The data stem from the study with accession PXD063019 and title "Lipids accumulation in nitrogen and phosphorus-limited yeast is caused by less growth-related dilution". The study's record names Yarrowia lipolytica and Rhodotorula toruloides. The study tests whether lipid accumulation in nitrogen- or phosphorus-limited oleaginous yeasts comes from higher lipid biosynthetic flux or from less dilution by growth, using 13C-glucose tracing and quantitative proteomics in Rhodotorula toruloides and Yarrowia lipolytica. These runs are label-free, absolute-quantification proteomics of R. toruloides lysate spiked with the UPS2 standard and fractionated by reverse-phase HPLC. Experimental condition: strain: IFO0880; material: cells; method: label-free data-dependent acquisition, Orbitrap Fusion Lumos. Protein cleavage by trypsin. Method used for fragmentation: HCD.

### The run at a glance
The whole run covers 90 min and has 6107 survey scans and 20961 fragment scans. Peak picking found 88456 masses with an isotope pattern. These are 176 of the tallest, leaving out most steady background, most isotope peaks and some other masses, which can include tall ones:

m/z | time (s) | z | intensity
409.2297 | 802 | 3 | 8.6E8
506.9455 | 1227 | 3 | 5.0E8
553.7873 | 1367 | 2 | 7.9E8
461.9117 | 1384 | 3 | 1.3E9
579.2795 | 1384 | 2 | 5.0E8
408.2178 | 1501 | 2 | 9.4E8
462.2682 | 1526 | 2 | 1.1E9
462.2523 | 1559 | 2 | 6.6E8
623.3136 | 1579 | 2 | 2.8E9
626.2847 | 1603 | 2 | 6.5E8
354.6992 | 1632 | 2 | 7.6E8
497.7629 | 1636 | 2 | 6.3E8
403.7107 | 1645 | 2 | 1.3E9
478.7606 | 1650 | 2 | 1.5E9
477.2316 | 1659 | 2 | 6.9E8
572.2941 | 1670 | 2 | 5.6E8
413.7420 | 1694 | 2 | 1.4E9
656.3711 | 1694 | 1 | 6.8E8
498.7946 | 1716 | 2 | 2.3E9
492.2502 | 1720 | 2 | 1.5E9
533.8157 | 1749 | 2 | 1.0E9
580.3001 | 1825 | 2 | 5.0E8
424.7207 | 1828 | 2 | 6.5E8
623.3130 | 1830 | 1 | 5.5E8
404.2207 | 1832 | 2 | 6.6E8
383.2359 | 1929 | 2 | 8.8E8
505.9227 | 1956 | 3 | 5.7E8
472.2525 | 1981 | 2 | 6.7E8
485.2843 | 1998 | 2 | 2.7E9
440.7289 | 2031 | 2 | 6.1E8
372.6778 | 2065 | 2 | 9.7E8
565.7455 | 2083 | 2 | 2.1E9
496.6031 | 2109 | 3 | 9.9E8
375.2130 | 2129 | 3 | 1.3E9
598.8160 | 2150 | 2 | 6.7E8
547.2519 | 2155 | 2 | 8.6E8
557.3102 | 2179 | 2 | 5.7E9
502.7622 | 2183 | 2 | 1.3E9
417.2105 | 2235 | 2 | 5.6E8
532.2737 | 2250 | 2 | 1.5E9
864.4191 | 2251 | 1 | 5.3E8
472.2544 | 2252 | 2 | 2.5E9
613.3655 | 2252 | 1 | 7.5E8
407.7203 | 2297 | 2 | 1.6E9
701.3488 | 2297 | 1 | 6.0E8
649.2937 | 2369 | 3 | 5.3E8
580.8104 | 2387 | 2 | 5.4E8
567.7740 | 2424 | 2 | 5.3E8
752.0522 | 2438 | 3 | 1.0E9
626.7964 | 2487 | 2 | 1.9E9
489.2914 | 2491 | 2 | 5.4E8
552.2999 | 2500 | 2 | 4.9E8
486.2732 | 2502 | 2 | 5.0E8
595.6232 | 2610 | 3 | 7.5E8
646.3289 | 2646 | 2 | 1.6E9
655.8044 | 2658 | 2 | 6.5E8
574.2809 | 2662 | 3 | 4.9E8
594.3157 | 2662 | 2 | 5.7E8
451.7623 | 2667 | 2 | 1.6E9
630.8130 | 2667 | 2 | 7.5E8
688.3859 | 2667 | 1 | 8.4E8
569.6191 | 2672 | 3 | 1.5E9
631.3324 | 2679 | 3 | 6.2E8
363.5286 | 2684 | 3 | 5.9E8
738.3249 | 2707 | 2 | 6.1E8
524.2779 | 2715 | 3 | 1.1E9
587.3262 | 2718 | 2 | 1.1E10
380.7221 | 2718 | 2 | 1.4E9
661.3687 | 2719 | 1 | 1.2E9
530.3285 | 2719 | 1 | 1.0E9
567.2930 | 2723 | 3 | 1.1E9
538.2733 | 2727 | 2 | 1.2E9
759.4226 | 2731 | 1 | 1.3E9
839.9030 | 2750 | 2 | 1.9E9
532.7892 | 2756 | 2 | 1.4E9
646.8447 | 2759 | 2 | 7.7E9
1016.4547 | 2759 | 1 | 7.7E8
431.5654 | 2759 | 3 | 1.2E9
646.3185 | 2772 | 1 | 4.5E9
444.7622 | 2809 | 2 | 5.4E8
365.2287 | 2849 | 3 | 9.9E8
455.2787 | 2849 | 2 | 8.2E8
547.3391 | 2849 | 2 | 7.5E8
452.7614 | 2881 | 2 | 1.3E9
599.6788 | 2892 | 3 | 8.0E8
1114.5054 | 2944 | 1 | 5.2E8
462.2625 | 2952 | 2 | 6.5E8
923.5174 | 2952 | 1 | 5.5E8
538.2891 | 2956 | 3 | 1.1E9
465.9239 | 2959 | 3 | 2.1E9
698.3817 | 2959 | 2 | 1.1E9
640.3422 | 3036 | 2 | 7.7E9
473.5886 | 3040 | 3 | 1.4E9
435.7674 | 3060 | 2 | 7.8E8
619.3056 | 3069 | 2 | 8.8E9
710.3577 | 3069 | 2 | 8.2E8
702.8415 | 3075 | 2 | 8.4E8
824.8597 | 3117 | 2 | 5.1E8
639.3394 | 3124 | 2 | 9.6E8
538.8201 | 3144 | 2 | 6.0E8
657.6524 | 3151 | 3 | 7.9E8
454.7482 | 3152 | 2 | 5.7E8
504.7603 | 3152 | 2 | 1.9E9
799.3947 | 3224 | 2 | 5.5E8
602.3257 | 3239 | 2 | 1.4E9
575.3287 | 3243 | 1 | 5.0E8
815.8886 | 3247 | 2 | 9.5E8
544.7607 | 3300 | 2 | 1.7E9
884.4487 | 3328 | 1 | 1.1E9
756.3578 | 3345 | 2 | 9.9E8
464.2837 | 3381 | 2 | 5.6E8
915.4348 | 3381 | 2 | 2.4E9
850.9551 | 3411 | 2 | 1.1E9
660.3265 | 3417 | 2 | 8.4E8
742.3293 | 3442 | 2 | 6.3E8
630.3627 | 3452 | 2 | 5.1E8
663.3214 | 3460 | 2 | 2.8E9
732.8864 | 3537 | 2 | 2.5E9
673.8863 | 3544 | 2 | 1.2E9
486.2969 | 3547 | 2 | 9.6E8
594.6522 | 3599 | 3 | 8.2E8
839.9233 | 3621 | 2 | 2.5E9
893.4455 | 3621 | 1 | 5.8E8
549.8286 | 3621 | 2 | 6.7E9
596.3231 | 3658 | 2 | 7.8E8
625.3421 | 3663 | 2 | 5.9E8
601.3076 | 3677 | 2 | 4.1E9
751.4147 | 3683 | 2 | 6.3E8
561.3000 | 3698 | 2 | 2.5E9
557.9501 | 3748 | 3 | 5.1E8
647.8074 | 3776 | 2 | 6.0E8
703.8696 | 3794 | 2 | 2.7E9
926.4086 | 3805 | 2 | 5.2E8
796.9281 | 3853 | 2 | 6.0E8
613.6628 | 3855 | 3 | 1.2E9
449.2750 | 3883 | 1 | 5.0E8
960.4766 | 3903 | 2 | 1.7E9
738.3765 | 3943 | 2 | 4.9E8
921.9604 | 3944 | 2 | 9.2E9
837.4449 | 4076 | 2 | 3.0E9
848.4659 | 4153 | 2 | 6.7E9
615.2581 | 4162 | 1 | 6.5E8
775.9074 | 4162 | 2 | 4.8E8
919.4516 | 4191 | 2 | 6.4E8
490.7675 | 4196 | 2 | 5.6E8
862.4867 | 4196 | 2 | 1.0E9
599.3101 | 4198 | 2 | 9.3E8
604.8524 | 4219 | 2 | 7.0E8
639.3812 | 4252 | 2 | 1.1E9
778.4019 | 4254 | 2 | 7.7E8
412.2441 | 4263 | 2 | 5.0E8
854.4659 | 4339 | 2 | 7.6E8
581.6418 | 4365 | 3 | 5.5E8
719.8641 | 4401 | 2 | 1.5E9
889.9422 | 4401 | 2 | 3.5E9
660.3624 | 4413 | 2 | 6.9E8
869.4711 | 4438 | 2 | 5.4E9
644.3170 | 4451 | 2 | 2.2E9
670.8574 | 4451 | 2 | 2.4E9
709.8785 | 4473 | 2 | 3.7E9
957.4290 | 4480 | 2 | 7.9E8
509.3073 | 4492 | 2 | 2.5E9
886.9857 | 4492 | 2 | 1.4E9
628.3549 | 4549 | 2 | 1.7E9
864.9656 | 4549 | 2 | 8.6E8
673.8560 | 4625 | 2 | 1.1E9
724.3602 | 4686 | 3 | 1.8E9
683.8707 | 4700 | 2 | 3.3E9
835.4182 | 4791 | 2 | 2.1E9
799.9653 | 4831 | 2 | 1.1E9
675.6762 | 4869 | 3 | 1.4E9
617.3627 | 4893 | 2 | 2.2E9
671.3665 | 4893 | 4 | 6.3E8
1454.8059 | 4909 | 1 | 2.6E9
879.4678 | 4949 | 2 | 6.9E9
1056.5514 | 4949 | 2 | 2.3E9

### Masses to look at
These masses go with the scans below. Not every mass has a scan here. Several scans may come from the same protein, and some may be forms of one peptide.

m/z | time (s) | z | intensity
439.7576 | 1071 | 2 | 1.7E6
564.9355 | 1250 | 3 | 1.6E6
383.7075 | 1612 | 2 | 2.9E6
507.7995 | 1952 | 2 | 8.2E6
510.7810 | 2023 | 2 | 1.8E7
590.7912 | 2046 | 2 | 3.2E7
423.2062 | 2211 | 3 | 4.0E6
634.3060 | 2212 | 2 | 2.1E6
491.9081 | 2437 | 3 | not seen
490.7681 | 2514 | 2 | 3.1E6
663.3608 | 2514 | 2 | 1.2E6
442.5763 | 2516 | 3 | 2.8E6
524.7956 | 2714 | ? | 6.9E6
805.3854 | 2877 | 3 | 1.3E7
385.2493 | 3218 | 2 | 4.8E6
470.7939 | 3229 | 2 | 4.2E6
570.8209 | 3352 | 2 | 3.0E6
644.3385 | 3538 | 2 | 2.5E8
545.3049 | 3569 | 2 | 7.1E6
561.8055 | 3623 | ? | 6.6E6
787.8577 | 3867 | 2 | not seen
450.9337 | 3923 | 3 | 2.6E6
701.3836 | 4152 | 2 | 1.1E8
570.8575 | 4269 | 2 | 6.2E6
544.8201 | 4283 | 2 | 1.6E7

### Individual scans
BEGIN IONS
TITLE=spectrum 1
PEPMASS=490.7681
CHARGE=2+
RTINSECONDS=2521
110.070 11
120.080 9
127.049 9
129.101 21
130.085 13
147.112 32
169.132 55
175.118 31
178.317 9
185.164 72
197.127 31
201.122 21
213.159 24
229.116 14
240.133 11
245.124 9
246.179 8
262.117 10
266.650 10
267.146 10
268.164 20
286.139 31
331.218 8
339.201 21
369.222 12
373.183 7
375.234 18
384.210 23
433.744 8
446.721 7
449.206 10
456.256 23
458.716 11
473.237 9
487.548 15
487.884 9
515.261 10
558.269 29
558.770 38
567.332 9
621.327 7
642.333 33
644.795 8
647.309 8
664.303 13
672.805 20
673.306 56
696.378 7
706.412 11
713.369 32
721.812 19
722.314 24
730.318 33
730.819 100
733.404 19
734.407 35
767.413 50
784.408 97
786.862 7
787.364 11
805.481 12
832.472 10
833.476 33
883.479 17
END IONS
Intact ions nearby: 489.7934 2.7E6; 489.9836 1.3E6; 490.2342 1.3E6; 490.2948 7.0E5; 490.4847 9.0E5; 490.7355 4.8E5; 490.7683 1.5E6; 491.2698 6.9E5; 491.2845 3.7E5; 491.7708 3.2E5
Ranking:
1) PVAAWSPPR	very high
From: Regulator of Vps4 activity in the MVB pathway-domain containing protein (FGENESH: predicted gene_1.673, A0A0K3C885)
Interpreted peaks: a2 (169.132) | y1 (175.118) | b2 (197.127) | b3 (268.164) | b4 (339.201) | y3 (369.222) | y4 (456.256) | y5 (642.333) | y6 (713.369) | y7 (784.408) | y8 (883.479)

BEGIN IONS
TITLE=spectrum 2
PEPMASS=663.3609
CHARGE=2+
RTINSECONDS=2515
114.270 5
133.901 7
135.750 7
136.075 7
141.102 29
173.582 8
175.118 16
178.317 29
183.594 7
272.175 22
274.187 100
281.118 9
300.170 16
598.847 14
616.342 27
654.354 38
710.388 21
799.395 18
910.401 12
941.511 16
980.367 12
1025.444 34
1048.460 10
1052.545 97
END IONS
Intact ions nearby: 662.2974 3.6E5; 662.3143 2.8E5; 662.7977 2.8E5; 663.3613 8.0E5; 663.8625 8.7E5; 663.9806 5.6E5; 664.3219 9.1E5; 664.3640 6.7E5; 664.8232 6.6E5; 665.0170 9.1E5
Ranking:
1) EVRPLDGAVDVR	high
From: Elongator complex protein 5 (FGENESH: predicted gene_8.48, A0A0K3CI83)
Interpreted peaks: y1 (175.118) | y2 (274.187) | y11++ (598.847) | y6 (616.342) | precursor-H2O++ (654.354) | b6 (710.388) | y9 (941.511) | b10 (1052.545)

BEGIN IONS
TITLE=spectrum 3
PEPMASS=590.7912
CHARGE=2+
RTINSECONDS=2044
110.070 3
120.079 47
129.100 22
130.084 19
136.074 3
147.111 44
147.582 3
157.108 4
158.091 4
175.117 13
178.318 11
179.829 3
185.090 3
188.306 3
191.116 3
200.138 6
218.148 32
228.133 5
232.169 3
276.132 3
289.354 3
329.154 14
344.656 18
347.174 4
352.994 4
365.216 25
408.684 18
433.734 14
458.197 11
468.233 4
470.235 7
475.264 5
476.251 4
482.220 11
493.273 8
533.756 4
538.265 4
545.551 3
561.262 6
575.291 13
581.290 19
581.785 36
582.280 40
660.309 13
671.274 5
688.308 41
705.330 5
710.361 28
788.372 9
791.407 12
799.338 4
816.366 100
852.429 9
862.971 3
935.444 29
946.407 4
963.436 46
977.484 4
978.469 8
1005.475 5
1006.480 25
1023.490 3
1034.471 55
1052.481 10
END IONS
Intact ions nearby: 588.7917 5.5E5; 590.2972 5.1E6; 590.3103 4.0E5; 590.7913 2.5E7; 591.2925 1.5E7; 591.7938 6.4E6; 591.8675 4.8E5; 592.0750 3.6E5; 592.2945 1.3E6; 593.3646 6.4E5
Ranking:
1) RGDEMVQFAK	very high
From: BY PROTMAP: gi|342321586|gb|EGU13519.1| Scramblase family protein [Rhodotorula glutinis ATCC 204091] (FGENESH: predicted gene_8.159, A0A0K3CHM0)
Interpreted peaks: imm F (120.079) | y1-H2O (129.100) | y1-NH3 (130.084) | y1 (147.111) | y2-H2O (200.138) | y2 (218.148) | internal-VQ (228.133) | internal-QF (276.132) | b3 (329.154) | b6++ (344.656) | y3 (365.216) | b7++ (408.684) | b4 (458.197) | y4-H2O (475.264) | y4-NH3 (476.251) | b8++ (482.220) | y4 (493.273) | precursor-H2O++ (581.785) | precursor-NH3++ (582.280) | a6 (660.309) | b6-NH3 (671.274) | b6 (688.308) | a7 (788.372) | b7-NH3 (799.338) | b7 (816.366) | y7 (852.429) | b8-NH3 (946.407) | b8 (963.436) | y9-H2O (1006.480) | b9 (1034.471)

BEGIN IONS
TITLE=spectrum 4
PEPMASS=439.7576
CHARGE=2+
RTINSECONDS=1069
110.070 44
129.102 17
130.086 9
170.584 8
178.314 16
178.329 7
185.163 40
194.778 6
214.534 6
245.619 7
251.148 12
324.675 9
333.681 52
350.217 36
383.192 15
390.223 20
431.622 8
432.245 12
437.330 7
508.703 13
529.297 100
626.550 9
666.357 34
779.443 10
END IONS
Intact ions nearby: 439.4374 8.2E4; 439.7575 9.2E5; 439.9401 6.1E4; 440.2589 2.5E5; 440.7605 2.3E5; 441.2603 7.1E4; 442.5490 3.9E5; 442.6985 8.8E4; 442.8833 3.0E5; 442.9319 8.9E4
Ranking:
1) VLHPGVEK	very high
From: RHTO0S08e00496g1_1 (RHTO0S_08e00496g, A0A061B8Y1)
Interpreted peaks: imm H (110.070) | y1-H2O (129.102) | y1-NH3 (130.086) | a2 (185.163) | internal-LH (251.148) | y6-H2O++ (324.675) | y6++ (333.681) | b3 (350.217) | internal-PGVE (383.192) | y7++ (390.223) | y4 (432.245) | y5 (529.297) | y6 (666.357) | y7 (779.443)

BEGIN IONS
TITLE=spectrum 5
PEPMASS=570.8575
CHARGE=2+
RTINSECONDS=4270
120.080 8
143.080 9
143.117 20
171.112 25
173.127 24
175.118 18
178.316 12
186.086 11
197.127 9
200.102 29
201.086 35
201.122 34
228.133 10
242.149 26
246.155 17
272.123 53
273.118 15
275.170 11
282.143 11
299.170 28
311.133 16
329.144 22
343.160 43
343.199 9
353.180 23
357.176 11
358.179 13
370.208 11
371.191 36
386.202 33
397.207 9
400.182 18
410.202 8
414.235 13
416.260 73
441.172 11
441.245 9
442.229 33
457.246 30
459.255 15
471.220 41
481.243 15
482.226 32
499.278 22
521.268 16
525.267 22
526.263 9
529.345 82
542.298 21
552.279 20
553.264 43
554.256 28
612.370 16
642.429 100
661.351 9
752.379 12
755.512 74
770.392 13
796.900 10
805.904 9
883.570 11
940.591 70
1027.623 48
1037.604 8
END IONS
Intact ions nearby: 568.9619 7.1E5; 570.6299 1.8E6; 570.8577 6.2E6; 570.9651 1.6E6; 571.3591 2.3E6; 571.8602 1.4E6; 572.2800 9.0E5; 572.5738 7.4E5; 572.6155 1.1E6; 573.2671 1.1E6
Ranking:
1) LSGQLLLGIAR	very high
From: Cohesin complex subunit SCC1 (Rt10032_c01g0581, A0A511KAV2)
Interpreted peaks: a2 (173.127) | y1 (175.118) | b2 (201.122) | internal-GIA (242.149) | y2 (246.155) | internal-SGQ (273.118) | internal-GQL (299.170) | b4 (386.202) | y4 (416.260) | y5 (529.345) | b6 (612.370) | y6 (642.429) | y7 (755.512) | y8 (883.570) | y9 (940.591) | y10 (1027.623)

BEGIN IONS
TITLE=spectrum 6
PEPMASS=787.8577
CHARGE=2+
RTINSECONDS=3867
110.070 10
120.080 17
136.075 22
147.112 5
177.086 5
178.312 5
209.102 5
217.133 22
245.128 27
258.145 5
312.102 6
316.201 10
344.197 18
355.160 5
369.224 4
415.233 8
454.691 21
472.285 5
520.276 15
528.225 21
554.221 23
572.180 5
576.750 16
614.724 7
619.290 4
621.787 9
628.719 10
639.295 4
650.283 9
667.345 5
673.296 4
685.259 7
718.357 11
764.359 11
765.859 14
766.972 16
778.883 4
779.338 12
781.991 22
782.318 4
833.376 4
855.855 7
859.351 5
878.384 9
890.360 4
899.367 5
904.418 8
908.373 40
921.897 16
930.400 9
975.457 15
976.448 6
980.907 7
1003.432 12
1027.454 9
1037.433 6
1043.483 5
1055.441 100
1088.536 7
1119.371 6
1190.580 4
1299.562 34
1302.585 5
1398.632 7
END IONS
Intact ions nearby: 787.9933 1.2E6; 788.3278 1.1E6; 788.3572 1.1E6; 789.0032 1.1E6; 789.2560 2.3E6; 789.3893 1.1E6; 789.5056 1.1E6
Ranking:
1) HASEEPQEFPFVAS	very high
From: RHTO0S09e03928g1_1 (RHTO0S_09e03928g, A0A061BBV6)
Interpreted peaks: imm H (110.070) | imm F (120.080) | y2 (177.086) | b2 (209.102) | internal-FP-CO (217.133) | internal-FP (245.128) | y3-H2O (258.145) | internal-PFV (344.197) | internal-EPQ (355.160) | internal-PFVA (415.233) | b8++ (454.691) | y5 (520.276) | b9++ (528.225) | b5 (554.221) | b10++ (576.750) | b11++ (650.283) | y6 (667.345) | b7 (779.338) | b8-H2O (890.360) | b8 (908.373) | a9 (1027.454) | b9-H2O (1037.433) | b9 (1055.441) | b11 (1299.562) | b12 (1398.632)

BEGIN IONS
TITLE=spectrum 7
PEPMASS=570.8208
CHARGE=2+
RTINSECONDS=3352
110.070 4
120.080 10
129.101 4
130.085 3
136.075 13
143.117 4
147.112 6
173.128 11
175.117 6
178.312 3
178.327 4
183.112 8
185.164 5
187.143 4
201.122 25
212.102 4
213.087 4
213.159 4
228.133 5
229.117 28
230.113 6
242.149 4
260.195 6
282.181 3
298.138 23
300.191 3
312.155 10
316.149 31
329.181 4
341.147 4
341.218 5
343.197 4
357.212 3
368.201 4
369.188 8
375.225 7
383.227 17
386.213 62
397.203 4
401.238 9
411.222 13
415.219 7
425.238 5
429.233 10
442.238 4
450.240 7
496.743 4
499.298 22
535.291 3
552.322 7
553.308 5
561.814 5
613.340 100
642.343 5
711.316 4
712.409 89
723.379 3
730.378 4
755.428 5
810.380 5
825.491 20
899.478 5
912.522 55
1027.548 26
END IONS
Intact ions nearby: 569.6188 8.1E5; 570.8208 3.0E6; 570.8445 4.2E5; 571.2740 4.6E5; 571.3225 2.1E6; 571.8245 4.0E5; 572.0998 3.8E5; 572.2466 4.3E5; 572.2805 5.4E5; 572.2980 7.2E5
Ranking:
1) LDSLVNLPNR	very high
From: RHTO0S14e00518g1_1 (RHTO0S_14e00518g, A0A061BB50)
Interpreted peaks: y1 (175.117) | internal-LV-CO (185.164) | a2 (201.122) | internal-PN (212.102) | internal-LV (213.159) | internal-NL (228.133) | b2 (229.117) | internal-SLV-H2O (282.181) | b3-H2O (298.138) | internal-SLV (300.191) | b3 (316.149) | y3-H2O (368.201) | y3-NH3 (369.188) | y3 (386.213) | a4 (401.238) | b4-H2O (411.222) | internal-DSLV (415.219) | b4 (429.233) | y4 (499.298) | precursor-H2O++ (561.814) | y5 (613.340) | b6 (642.343) | y6 (712.409) | b7 (755.428) | y7 (825.491) | y8 (912.522) | y9 (1027.548)

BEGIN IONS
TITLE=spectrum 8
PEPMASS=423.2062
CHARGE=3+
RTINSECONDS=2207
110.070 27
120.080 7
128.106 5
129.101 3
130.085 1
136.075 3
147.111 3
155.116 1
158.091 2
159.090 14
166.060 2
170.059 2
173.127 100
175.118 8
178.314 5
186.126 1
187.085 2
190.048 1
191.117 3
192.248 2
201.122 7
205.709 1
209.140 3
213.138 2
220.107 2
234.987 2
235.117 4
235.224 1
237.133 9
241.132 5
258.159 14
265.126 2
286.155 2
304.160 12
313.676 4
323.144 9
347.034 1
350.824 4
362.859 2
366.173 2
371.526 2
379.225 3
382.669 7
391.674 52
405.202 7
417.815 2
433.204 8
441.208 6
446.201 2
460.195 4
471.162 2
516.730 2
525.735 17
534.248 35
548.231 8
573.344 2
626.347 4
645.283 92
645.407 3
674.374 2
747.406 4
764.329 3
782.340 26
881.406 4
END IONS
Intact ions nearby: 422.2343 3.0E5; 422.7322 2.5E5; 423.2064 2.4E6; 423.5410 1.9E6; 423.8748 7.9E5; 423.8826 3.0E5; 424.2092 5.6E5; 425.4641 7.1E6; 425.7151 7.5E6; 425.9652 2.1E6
Ranking:
1) SIWVHPDEER	very high
From: WW domain-containing protein (FGENESH: predicted gene_6.91, A0A0K3CEG5)
Interpreted peaks: imm H (110.070) | y1-NH3 (158.091) | imm W (159.090) | a2 (173.127) | y1 (175.118) | b2 (201.122) | internal-VH-CO (209.140) | internal-HP (235.117) | internal-VH (237.133) | internal-WV-CO (258.159) | internal-WV (286.155) | y2 (304.160) | y5++ (323.144) | y6-H2O++ (382.669) | y6++ (391.674) | y3 (433.204) | y7++ (441.208) | y8-NH3++ (525.735) | y8++ (534.248) | y4 (548.231) | y5 (645.283) | y6-H2O (764.329) | y6 (782.340) | y7 (881.406)

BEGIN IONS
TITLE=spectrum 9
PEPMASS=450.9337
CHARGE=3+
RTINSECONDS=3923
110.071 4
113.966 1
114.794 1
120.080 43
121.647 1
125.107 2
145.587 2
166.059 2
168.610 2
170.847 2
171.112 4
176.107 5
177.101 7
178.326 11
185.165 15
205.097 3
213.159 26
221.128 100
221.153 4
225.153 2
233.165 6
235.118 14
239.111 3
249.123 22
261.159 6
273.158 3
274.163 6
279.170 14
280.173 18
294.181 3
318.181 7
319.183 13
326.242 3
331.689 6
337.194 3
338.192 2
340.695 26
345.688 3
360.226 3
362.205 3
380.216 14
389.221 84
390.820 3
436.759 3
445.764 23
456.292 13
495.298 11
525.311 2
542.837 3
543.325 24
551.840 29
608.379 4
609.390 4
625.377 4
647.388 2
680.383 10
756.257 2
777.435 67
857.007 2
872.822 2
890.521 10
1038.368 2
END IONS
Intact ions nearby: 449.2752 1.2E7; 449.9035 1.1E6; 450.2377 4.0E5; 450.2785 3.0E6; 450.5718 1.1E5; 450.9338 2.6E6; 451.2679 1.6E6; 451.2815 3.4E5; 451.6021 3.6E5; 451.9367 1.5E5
Ranking:
1) TFLVLPHSPALR	very high
From: AB hydrolase-1 domain-containing protein (FGENESH: predicted gene_1.155, A0A0K3C415)
Interpreted peaks: imm H (110.071) | imm F (120.080) | internal-LV-CO (185.165) | internal-LV (213.159) | a2 (221.128) | internal-FL-CO (233.165) | internal-PH (235.118) | b2 (249.123) | internal-FL (261.159) | internal-LVL (326.242) | y6-H2O++ (331.689) | y6++ (340.695) | internal-FLV (360.226) | b3 (362.205) | y7-H2O++ (380.216) | y7++ (389.221) | y8-H2O++ (436.759) | y8++ (445.764) | y4 (456.292) | y9++ (495.298) | y5-H2O (525.311) | y10-H2O++ (542.837) | y5 (543.325) | y10++ (551.840) | y11++ (625.377) | y6 (680.383) | y7 (777.435) | y8 (890.521)

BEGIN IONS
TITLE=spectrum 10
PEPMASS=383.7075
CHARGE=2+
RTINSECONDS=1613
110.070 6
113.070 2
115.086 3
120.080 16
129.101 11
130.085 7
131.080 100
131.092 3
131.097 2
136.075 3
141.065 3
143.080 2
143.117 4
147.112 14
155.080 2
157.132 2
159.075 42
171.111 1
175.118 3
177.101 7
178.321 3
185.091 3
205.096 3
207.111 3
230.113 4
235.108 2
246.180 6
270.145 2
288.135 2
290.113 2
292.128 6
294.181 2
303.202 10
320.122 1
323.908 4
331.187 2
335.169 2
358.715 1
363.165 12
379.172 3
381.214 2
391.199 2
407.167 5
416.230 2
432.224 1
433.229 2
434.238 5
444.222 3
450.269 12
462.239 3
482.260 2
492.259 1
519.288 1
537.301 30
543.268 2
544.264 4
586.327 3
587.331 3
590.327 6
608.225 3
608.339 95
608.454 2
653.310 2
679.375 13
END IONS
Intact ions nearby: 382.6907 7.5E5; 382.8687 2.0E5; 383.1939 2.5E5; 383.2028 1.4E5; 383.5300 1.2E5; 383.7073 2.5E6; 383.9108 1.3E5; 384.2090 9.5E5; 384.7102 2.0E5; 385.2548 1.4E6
Ranking:
1) SAASFGVK	very high
From: BY PROTMAP: gi|472587117|gb|EMS24616.1| protein CWC15 [Rhodosporidium toruloides NP11] gi|647394697|emb|CDR35930.1| RHTO0S01e10396g1_1 [Rhodosporidium toruloides] (FGENESH: predicted gene_2.427, A0A0K3C9S2)
Interpreted peaks: internal-AA-CO (115.086) | imm F (120.080) | y1-H2O (129.101) | y1-NH3 (130.085) | a2 (131.080) | b2-H2O (141.065) | internal-AA (143.080) | y1 (147.112) | b2 (159.075) | internal-FG-CO (177.101) | internal-FG (205.096) | internal-SF-CO (207.111) | b3 (230.113) | internal-SF (235.108) | y2 (246.180) | internal-SFG (292.128) | y3 (303.202) | y7-H2O++ (331.187) | internal-ASFG (363.165) | y4 (450.269) | y5-H2O (519.288) | y5 (537.301) | y6-H2O (590.327) | y6 (608.339) | y7 (679.375)

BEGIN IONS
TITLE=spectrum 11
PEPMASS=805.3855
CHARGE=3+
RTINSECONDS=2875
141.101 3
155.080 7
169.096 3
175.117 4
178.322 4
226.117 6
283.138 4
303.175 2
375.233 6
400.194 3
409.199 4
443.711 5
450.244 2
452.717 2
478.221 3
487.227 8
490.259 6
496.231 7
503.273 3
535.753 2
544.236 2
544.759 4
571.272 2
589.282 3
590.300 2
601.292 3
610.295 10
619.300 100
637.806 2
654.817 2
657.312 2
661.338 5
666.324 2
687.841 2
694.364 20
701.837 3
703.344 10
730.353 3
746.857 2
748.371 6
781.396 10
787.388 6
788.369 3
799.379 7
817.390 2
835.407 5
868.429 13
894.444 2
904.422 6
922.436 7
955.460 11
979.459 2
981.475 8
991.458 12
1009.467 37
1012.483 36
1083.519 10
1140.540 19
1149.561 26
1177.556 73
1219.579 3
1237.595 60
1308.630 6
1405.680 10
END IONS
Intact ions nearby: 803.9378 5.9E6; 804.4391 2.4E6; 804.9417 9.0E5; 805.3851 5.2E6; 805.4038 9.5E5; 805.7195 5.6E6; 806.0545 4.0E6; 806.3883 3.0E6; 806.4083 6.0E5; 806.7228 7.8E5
Ranking:
1) RQFASASSSSPAPGAGSSSPFFQR	very high
From: FGENESH: predicted gene_8.410 protein (FGENESH: predicted gene_8.410, A0A0K3CG45)
Interpreted peaks: internal-PA-CO (141.101) | internal-PG (155.080) | internal-PA (169.096) | y1 (175.117) | internal-APG (226.117) | internal-PGAG (283.138) | y2 (303.175) | b8-H2O++ (409.199) | y3 (450.244) | b9-H2O++ (452.717) | b10-H2O++ (496.231) | b4 (503.273) | b11-H2O++ (544.759) | b12++ (589.282) | b5 (590.300) | y12-H2O++ (610.295) | y12++ (619.300) | b13++ (637.806) | y13++ (654.817) | b14-H2O++ (657.312) | b6 (661.338) | b14++ (666.324) | y5 (694.364) | b15++ (701.837) | y14++ (703.344) | b16++ (730.353) | y15++ (746.857) | b7 (748.371) | y6 (781.396) | precursor-H2O+++ (799.379) | b8 (835.407) | y7 (868.429) | a9 (894.444) | b9-H2O (904.422) | b9 (922.436) | y8 (955.460) | a10 (981.475) | b10-H2O (991.458) | b10 (1009.467) | y9 (1012.483) | y10 (1083.519) | y11 (1140.540) | a12 (1149.561) | b12 (1177.556) | y12-H2O (1219.579) | y12 (1237.595) | y13 (1308.630) | y14 (1405.680)

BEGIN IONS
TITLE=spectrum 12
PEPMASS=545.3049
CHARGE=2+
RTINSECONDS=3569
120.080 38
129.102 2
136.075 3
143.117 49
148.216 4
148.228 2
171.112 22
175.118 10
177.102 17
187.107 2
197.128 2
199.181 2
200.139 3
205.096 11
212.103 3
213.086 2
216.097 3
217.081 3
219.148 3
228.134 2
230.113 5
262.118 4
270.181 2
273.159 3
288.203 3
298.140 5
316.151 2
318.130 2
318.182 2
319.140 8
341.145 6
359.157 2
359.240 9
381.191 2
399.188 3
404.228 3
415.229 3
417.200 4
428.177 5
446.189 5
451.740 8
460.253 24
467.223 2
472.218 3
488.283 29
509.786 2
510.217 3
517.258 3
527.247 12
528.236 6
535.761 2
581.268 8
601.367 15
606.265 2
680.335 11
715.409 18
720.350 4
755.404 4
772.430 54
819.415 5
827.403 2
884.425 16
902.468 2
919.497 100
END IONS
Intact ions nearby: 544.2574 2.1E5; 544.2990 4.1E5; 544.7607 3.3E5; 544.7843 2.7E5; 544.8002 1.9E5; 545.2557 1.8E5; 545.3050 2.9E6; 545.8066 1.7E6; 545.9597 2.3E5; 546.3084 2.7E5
Ranking:
1) AVFGNIEAIR	very high
From: BY PROTMAP: gi|472584523|gb|EMS22109.1| Rho guanyl-nucleotide exchange factor [Rhodosporidium toruloides NP11] gi|647399370|emb|CDR43995.1| RHTO0S08e09098g1_1 [Rhodosporidium toruloides] (FGENESH: predicted gene_5.619, A0A0K3CE55)
Interpreted peaks: imm F (120.080) | a2 (143.117) | b2 (171.112) | y1 (175.118) | internal-FG-CO (177.102) | internal-NI-CO (200.139) | internal-FG (205.096) | internal-NI (228.134) | y2 (288.203) | b3 (318.182) | internal-FGN (319.140) | y3 (359.240) | y8-NH3++ (451.740) | y8++ (460.253) | b5-NH3 (472.218) | y4 (488.283) | y9++ (509.786) | y5 (601.367) | y6 (715.409) | y7-NH3 (755.404) | y7 (772.430) | y8-NH3 (902.468) | y8 (919.497)

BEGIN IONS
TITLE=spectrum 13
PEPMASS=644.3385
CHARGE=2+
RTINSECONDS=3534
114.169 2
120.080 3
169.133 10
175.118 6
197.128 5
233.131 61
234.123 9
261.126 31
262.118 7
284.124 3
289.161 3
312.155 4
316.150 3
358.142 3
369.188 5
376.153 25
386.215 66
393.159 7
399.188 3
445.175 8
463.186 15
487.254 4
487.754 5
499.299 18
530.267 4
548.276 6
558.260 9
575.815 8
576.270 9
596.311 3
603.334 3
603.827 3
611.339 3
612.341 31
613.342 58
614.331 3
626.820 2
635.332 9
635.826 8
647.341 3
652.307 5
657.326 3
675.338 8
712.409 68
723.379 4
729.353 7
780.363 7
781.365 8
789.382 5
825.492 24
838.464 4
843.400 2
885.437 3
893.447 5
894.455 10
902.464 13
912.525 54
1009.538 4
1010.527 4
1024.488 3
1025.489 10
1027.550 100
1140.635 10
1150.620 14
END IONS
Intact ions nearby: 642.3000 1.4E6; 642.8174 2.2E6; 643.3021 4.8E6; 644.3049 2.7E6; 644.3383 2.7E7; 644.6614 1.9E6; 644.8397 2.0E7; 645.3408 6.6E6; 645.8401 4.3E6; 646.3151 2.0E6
Relative to scan 7, the neutral mass is about 147.04 Da heavier. Shared peaks include that scan's y1, y3, y4, y5, y6, y7, y8 and y9. Shifted by that mass: that scan's b2 to 376.153 (b3 here), b3 to 463.186 (b4 here), b4 to 576.270 (b5 here), b6 to 789.382 (b7 here), b7 to 902.464 (b8 here).
Ranking:
1) M(ox)LDSLVNLPNR	very high
From: RHTO0S14e00518g1_1 (RHTO0S_14e00518g, A0A061BB50)
Interpreted peaks: y1 (175.118) | b2-CH4SO (197.128) | a2 (233.131) | b2 (261.126) | y2 (289.161) | b3-CH4SO (312.155) | internal-LDS (316.150) | b3-H2O (358.142) | y3-NH3 (369.188) | b3 (376.153) | y3 (386.215) | b4-CH4SO (399.188) | b4-H2O (445.175) | b4 (463.186) | y4 (499.299) | a5 (548.276) | b5-H2O (558.260) | b5 (576.270) | y5-NH3 (596.311) | b6-CH4SO (611.339) | precursor-CH4SO++ (612.341) | y5 (613.342) | precursor-H2O++ (635.332) | precursor-NH3++ (635.826) | a6 (647.341) | b6-H2O (657.326) | b6 (675.338) | y6 (712.409) | b7 (789.382) | y7 (825.492) | b8-CH4SO (838.464) | b8-NH3 (885.437) | b8 (902.464) | y8 (912.525) | y9-H2O (1009.538) | y9-NH3 (1010.527) | y9 (1027.550) | y10 (1140.635)
Likely co-fragmented peptide: NFMIQGGDFTR (2+, m/z 643.30): b2 (262.118) | b3 (393.159) | y6 (652.307) | y7 (780.363) | y8 (893.447) | y9 (1024.488)

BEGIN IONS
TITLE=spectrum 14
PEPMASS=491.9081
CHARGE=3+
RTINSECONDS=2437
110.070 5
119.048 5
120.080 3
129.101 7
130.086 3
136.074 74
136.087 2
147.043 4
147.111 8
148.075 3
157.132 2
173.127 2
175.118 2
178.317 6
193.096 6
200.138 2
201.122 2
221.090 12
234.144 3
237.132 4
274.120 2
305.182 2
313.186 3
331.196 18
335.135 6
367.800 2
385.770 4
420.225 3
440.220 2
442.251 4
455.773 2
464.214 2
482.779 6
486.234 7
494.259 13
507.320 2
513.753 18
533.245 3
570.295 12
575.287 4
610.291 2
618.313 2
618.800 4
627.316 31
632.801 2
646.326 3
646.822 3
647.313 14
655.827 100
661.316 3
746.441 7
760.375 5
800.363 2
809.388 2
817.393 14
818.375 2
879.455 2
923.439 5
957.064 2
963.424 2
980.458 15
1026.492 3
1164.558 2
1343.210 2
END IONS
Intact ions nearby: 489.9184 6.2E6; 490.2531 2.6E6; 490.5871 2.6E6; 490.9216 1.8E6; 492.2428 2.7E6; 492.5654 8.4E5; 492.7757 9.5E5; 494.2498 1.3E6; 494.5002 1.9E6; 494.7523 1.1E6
Ranking:
1) YGNIFRNDYPSK	very high
From: BY PROTMAP: gi|647403592|emb|CDR49689.1| RHTO0S30e00298g1_1 [Rhodosporidium toruloides] (FGENESH: predicted gene_8.29, A0A0K3CHE2)
Interpreted peaks: imm F (120.080) | y1-H2O (129.101) | y1-NH3 (130.086) | imm Y (136.074) | y1 (147.111) | a2 (193.096) | b2 (221.090) | y2 (234.144) | y3-H2O (313.186) | y3 (331.196) | b3 (335.135) | y7++ (440.220) | precursor-NH3+++ (486.234) | y4 (494.259) | y8++ (513.753) | internal-FRND (533.245) | y9++ (570.295) | y10-H2O++ (618.313) | y10-NH3++ (618.800) | y10++ (627.316) | y11-H2O++ (646.822) | y11-NH3++ (647.313) | y11++ (655.827) | b8-NH3 (963.424) | b8 (980.458) | y8 (1026.492)

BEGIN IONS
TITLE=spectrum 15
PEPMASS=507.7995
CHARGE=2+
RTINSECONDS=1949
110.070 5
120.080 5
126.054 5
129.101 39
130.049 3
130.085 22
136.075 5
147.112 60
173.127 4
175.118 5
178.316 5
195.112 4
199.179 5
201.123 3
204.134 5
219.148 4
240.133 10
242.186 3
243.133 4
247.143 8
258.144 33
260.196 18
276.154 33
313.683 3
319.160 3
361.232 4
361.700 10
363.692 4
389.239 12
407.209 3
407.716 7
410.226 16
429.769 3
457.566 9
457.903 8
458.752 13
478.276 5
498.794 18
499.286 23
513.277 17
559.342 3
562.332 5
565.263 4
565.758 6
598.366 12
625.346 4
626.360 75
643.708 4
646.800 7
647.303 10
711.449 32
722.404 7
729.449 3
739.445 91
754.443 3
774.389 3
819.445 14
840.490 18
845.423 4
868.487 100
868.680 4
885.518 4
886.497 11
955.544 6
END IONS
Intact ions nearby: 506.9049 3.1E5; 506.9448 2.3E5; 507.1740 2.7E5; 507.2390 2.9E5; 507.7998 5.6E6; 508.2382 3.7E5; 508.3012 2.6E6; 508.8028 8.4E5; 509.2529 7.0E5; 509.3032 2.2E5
Ranking:
1) REVAGLLEK	very high
From: Regulator of Vps4 activity in the MVB pathway-domain containing protein (FGENESH: predicted gene_1.673, A0A0K3C885)
Interpreted peaks: y1-H2O (129.101) | y1-NH3 (130.085) | y1 (147.112) | internal-LE (243.133) | y2-H2O (258.144) | y2 (276.154) | b6++ (313.683) | y3 (389.239) | precursor-H2O++ (498.794) | precursor-NH3++ (499.286) | b5 (513.277) | y5 (559.342) | a6 (598.366) | b6 (626.360) | a7 (711.449) | y7 (729.449) | b7 (739.445) | a8 (840.490) | b8 (868.487)

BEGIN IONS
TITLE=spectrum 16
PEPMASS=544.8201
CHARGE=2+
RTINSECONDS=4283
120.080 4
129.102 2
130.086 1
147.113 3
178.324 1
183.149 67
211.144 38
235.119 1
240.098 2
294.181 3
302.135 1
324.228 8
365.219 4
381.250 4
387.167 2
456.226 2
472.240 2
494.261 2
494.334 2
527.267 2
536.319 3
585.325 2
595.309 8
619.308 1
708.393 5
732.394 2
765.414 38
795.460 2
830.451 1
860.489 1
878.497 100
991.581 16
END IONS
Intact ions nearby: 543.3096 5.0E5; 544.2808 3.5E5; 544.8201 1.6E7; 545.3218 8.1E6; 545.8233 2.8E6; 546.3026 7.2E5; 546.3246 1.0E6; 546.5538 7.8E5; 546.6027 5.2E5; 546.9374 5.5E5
Ranking:
1) PILGITEAFK	very high
From: Aspartate aminotransferase (Rt10032_c05g2275, A0A511KD06)
Interpreted peaks: imm F (120.080) | y1-H2O (129.102) | y1-NH3 (130.086) | y1 (147.113) | a2 (183.149) | b2 (211.144) | y2 (294.181) | internal-TEA (302.135) | b3 (324.228) | y3 (365.219) | b4 (381.250) | y4 (494.261) | b5 (494.334) | y5 (595.309) | y6 (708.393) | y7 (765.414) | b8 (795.460) | y8-H2O (860.489) | y8 (878.497) | y9 (991.581)

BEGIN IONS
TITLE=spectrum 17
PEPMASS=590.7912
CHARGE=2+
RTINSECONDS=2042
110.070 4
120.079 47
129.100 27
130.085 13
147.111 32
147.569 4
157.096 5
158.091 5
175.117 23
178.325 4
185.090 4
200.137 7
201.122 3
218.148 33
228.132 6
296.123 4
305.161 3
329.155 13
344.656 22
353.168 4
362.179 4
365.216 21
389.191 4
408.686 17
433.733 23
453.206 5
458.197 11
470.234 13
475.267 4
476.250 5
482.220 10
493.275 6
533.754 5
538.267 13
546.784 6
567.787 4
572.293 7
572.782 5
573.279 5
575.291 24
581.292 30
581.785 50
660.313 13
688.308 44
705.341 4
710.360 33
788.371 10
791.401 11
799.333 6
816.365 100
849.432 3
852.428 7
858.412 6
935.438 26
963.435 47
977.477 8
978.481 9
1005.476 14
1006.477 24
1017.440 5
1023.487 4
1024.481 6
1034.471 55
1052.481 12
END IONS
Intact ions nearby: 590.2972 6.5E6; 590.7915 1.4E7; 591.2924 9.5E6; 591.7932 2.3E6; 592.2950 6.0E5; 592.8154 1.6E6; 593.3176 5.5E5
The same precursor as scan 3 and at about the same time. The peaks in common include that scan's b8, b8++, b9, y1, y2, y3, y4 and y7.
Ranking:
1) RGDEMVQFAK	very high
From: BY PROTMAP: gi|342321586|gb|EGU13519.1| Scramblase family protein [Rhodotorula glutinis ATCC 204091] (FGENESH: predicted gene_8.159, A0A0K3CHM0)
Interpreted peaks: imm F (120.079) | y1-H2O (129.100) | y1-NH3 (130.085) | y1 (147.111) | y2-H2O (200.137) | y2-NH3 (201.122) | y2 (218.148) | internal-VQ (228.132) | b3 (329.155) | b6++ (344.656) | y3 (365.216) | b7++ (408.686) | b4 (458.197) | y4-H2O (475.267) | y4-NH3 (476.250) | b8++ (482.220) | y4 (493.275) | precursor-H2O++ (581.785) | a6 (660.313) | b6 (688.308) | a7 (788.371) | b7-NH3 (799.333) | b7 (816.365) | y7 (852.428) | a8 (935.438) | b8 (963.435) | y9-H2O (1006.477) | b9-NH3 (1017.440) | y9 (1024.481) | b9 (1034.471)

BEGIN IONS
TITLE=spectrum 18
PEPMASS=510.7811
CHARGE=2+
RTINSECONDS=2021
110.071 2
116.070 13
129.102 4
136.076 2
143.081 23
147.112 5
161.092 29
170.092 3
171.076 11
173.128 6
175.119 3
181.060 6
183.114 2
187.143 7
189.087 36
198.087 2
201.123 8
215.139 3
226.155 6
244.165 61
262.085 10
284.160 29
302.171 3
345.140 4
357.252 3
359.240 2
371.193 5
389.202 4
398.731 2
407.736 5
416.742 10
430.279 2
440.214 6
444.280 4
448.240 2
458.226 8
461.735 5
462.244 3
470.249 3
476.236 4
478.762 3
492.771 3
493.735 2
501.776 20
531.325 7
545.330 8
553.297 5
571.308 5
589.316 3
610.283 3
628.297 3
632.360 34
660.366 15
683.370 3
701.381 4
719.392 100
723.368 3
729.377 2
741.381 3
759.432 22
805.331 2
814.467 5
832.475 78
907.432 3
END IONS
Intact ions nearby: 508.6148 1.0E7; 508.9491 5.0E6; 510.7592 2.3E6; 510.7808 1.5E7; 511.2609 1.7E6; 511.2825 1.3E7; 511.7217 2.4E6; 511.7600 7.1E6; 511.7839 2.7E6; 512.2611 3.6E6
Ranking:
1) STLSSTSIPK	very high
From: Cohesin complex subunit SCC1 (Rt10032_c01g0581, A0A511KAV2)
Interpreted peaks: y1-H2O (129.102) | y1 (147.112) | a2 (161.092) | b2-H2O (171.076) | internal-LS-CO (173.128) | internal-LS-H2O (183.114) | internal-TL-CO (187.143) | b2 (189.087) | internal-LS (201.123) | internal-TL (215.139) | y2-H2O (226.155) | y2 (244.165) | b3-H2O (284.160) | b3 (302.171) | y3 (357.252) | b4-H2O (371.193) | b4 (389.202) | y8-H2O++ (407.736) | y8++ (416.742) | y4 (444.280) | a5 (448.240) | b5-H2O (458.226) | b5 (476.236) | precursor-H2O++ (501.776) | y5 (545.330) | y6 (632.360) | y7-H2O (701.381) | y7 (719.392) | y8-H2O (814.467) | y8 (832.475)

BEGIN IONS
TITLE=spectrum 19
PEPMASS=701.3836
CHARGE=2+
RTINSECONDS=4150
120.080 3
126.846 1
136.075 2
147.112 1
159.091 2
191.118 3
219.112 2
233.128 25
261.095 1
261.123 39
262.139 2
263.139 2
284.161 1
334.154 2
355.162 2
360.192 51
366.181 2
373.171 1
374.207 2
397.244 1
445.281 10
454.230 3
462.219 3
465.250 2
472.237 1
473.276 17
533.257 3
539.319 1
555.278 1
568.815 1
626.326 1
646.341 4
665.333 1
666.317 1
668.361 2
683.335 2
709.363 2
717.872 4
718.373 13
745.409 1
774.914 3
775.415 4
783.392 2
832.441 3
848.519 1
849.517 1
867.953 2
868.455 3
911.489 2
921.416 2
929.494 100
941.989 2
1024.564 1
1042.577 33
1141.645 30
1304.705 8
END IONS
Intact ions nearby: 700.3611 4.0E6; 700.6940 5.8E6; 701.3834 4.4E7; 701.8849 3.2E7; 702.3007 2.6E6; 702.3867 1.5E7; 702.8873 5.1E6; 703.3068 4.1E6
Ranking:
1) PYVLPSVLAAEDK	very high
From: Aspartate aminotransferase (Rt10032_c05g2275, A0A511KD06)
Interpreted peaks: imm Y (136.075) | y1 (147.112) | a2 (233.128) | b2 (261.123) | y2 (262.139) | internal-YV (263.139) | internal-PSV (284.161) | b3 (360.192) | y3-H2O (373.171) | internal-VLPS (397.244) | a4 (445.281) | y4 (462.219) | y9++ (465.250) | b4 (473.276) | y5 (533.257) | internal-PSVLAA (539.319) | y6 (646.341) | y7 (745.409) | y8 (832.441) | y9-H2O (911.489) | y9 (929.494) | y10-H2O (1024.564) | y10 (1042.577) | y11 (1141.645) | y12 (1304.705)

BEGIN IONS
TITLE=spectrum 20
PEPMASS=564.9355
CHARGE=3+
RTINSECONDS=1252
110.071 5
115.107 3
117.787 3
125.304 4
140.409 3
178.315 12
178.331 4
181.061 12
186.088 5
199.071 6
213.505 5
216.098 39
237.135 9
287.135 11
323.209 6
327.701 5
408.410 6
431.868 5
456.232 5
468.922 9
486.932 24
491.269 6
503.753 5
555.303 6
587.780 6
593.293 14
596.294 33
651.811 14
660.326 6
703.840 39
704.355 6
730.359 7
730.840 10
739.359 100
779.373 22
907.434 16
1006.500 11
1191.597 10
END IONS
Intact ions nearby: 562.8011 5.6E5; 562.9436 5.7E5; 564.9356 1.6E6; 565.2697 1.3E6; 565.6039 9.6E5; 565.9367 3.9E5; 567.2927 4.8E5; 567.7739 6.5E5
Ranking:
1) SQASQGQVQWHQH(ox)R	moderate
From: BHLH domain-containing protein (FGENESH: predicted gene_5.282, A0A0K3CI37), if the peptide is right
Interpreted peaks: imm H (110.071) | internal-QG (186.088) | b2-NH3 (199.071) | b2 (216.098) | b3 (287.135) | y3 (456.232) | y7++ (503.753) | y9-NH3++ (587.780) | y4 (593.293) | y9++ (596.294) | y10-NH3++ (651.811) | y10++ (660.326) | y11++ (703.840) | y12-H2O++ (730.359) | y12-NH3++ (730.840) | y12++ (739.359) | y5 (779.373) | y6 (907.434) | y7 (1006.500)

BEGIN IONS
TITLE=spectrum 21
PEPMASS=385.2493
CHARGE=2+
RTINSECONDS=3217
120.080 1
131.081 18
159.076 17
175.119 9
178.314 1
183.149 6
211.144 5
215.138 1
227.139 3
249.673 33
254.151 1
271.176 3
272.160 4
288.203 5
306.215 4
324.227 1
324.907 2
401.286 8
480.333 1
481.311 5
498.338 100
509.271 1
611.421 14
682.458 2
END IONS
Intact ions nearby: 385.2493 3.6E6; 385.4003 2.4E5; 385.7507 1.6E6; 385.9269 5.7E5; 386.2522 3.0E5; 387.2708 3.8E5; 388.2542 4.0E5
Ranking:
1) SALPILR	high
2) SALPLLR	very low
From: RHTO0S08e00496g1_1 (RHTO0S_08e00496g, A0A061B8Y1)
Interpreted peaks for the leading candidate: a2 (131.081) | b2 (159.076) | y1 (175.119) | internal-LP-CO (183.149) | internal-LP (211.144) | y4++ (249.673) | b3-H2O (254.151) | y2-NH3 (271.176) | b3 (272.160) | y2 (288.203) | y5++ (306.215) | internal-LPI (324.227) | y3 (401.286) | y4-NH3 (481.311) | y4 (498.338) | y5 (611.421) | y6 (682.458)

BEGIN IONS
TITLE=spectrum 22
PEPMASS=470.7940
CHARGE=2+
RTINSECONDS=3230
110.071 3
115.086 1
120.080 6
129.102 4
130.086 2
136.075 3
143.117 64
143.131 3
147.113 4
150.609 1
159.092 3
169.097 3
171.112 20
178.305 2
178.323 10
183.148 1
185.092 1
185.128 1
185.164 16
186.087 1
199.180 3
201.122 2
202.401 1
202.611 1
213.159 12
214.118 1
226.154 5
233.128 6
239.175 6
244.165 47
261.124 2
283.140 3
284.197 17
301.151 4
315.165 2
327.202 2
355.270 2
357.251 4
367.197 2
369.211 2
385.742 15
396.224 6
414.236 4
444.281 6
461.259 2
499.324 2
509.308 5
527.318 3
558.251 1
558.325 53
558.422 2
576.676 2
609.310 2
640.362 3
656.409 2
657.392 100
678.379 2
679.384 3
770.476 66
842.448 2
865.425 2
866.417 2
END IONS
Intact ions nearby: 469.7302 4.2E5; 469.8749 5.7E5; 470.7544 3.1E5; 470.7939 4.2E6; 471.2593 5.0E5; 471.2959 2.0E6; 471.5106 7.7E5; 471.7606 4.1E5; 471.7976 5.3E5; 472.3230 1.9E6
Ranking:
1) GLIVNSLPK	very high
From: Putative phospholipase (RHTO0S_01e12970g, A0A061AL53)
Interpreted peaks: y1-H2O (129.102) | y1-NH3 (130.086) | a2 (143.117) | y1 (147.113) | b2 (171.112) | internal-IV-CO (185.164) | internal-SL (201.122) | internal-IV (213.159) | internal-VN (214.118) | y2-H2O (226.154) | y2 (244.165) | internal-VNS-H2O (283.140) | b3 (284.197) | internal-VNS (301.151) | internal-NSL (315.165) | internal-IVN (327.202) | y3 (357.251) | y7++ (385.742) | internal-IVNS (414.236) | y4 (444.281) | y5 (558.325) | y6-NH3 (640.362) | y6 (657.392) | y7 (770.476)

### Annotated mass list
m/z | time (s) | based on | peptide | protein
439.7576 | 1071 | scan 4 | VLHPGVEK | RHTO0S08e00496g1_1 (A0A061B8Y1)
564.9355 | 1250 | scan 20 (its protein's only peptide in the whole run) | SQASQGQVQWHQH(ox)R (uncertain) | BHLH domain-containing protein (A0A0K3CI37), if the peptide is right (rests on one peptide)
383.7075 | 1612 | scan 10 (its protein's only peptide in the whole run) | SAASFGVK | BY PROTMAP: gi|472587117|gb|EMS24616.1| protein CWC15 [Rhodosporidium toruloides NP11] gi|647394697|emb|CDR35930.1| RHTO0S01e10396g1_1 [Rhodosporidium toruloides] (A0A0K3C9S2) (rests on one peptide)
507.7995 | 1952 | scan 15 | REVAGLLEK | Regulator of Vps4 activity in the MVB pathway-domain containing protein (A0A0K3C885)
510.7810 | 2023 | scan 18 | STLSSTSIPK | Cohesin complex subunit SCC1 (A0A511KAV2)
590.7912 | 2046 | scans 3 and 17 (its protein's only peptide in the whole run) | RGDEMVQFAK | BY PROTMAP: gi|342321586|gb|EGU13519.1| Scramblase family protein [Rhodotorula glutinis ATCC 204091] (A0A0K3CHM0) (rests on one peptide)
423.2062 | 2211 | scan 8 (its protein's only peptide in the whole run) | SIWVHPDEER | WW domain-containing protein (A0A0K3CEG5) (rests on one peptide)
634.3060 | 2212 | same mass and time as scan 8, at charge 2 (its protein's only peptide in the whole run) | SIWVHPDEER | WW domain-containing protein (A0A0K3CEG5) (rests on one peptide)
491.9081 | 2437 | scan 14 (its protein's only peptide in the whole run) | YGNIFRNDYPSK | BY PROTMAP: gi|647403592|emb|CDR49689.1| RHTO0S30e00298g1_1 [Rhodosporidium toruloides] (A0A0K3CHE2) (rests on one peptide)
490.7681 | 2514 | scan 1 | PVAAWSPPR | Regulator of Vps4 activity in the MVB pathway-domain containing protein (A0A0K3C885)
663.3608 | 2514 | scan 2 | EVRPLDGAVDVR | Elongator complex protein 5 (A0A0K3CI83)
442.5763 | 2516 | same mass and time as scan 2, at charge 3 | EVRPLDGAVDVR | Elongator complex protein 5 (A0A0K3CI83)
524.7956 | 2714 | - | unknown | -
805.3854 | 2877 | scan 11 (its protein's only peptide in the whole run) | RQFASASSSSPAPGAGSSSPFFQR | FGENESH: predicted gene_8.410 protein (A0A0K3CG45) (rests on one peptide)
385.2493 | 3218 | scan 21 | SALPILR | RHTO0S08e00496g1_1 (A0A061B8Y1)
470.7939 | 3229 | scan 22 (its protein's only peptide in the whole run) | GLIVNSLPK | Putative phospholipase (A0A061AL53) (rests on one peptide)
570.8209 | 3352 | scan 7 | LDSLVNLPNR | RHTO0S14e00518g1_1 (A0A061BB50)
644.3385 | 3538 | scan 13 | M(ox)LDSLVNLPNR | RHTO0S14e00518g1_1 (A0A061BB50)
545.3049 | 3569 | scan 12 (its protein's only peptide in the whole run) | AVFGNIEAIR | BY PROTMAP: gi|472584523|gb|EMS22109.1| Rho guanyl-nucleotide exchange factor [Rhodosporidium toruloides NP11] gi|647399370|emb|CDR43995.1| RHTO0S08e09098g1_1 [Rhodosporidium toruloides] (A0A0K3CE55) (rests on one peptide)
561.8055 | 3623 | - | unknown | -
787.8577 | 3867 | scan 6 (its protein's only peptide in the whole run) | HASEEPQEFPFVAS | RHTO0S09e03928g1_1 (A0A061BBV6) (rests on one peptide)
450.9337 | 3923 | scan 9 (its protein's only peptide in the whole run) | TFLVLPHSPALR | AB hydrolase-1 domain-containing protein (A0A0K3C415) (rests on one peptide)
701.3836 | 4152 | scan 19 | PYVLPSVLAAEDK | Aspartate aminotransferase (A0A511KD06)
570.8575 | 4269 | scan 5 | LSGQLLLGIAR | Cohesin complex subunit SCC1 (A0A511KAV2)
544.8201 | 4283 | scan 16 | PILGITEAFK | Aspartate aminotransferase (A0A511KD06)

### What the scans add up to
- Scans 1 and 15: 2 peptides of Regulator of Vps4 activity in the MVB pathway-domain containing protein (FGENESH: predicted gene_1.673, A0A0K3C885). These scans cover residues 128-136 and 164-172 of its 409 residues.
- Scans 4 and 21: 2 peptides of RHTO0S08e00496g1_1 (RHTO0S_08e00496g, A0A061B8Y1). These scans cover residues 336-343 and 669-675 of its 734 residues.
- Scans 5 and 18: 2 peptides of Cohesin complex subunit SCC1 (Rt10032_c01g0581, A0A511KAV2). These scans cover residues 30-39 and 56-66 of its 699 residues.
- Scans 7 and 13: 2 peptides of RHTO0S14e00518g1_1 (RHTO0S_14e00518g, A0A061BB50). These scans cover residues 1-11 of its 64 residues.
- Scans 16 and 19: 2 peptides of Aspartate aminotransferase (Rt10032_c05g2275, A0A511KD06). These scans cover residues 35-44 and 66-78 of its 425 residues.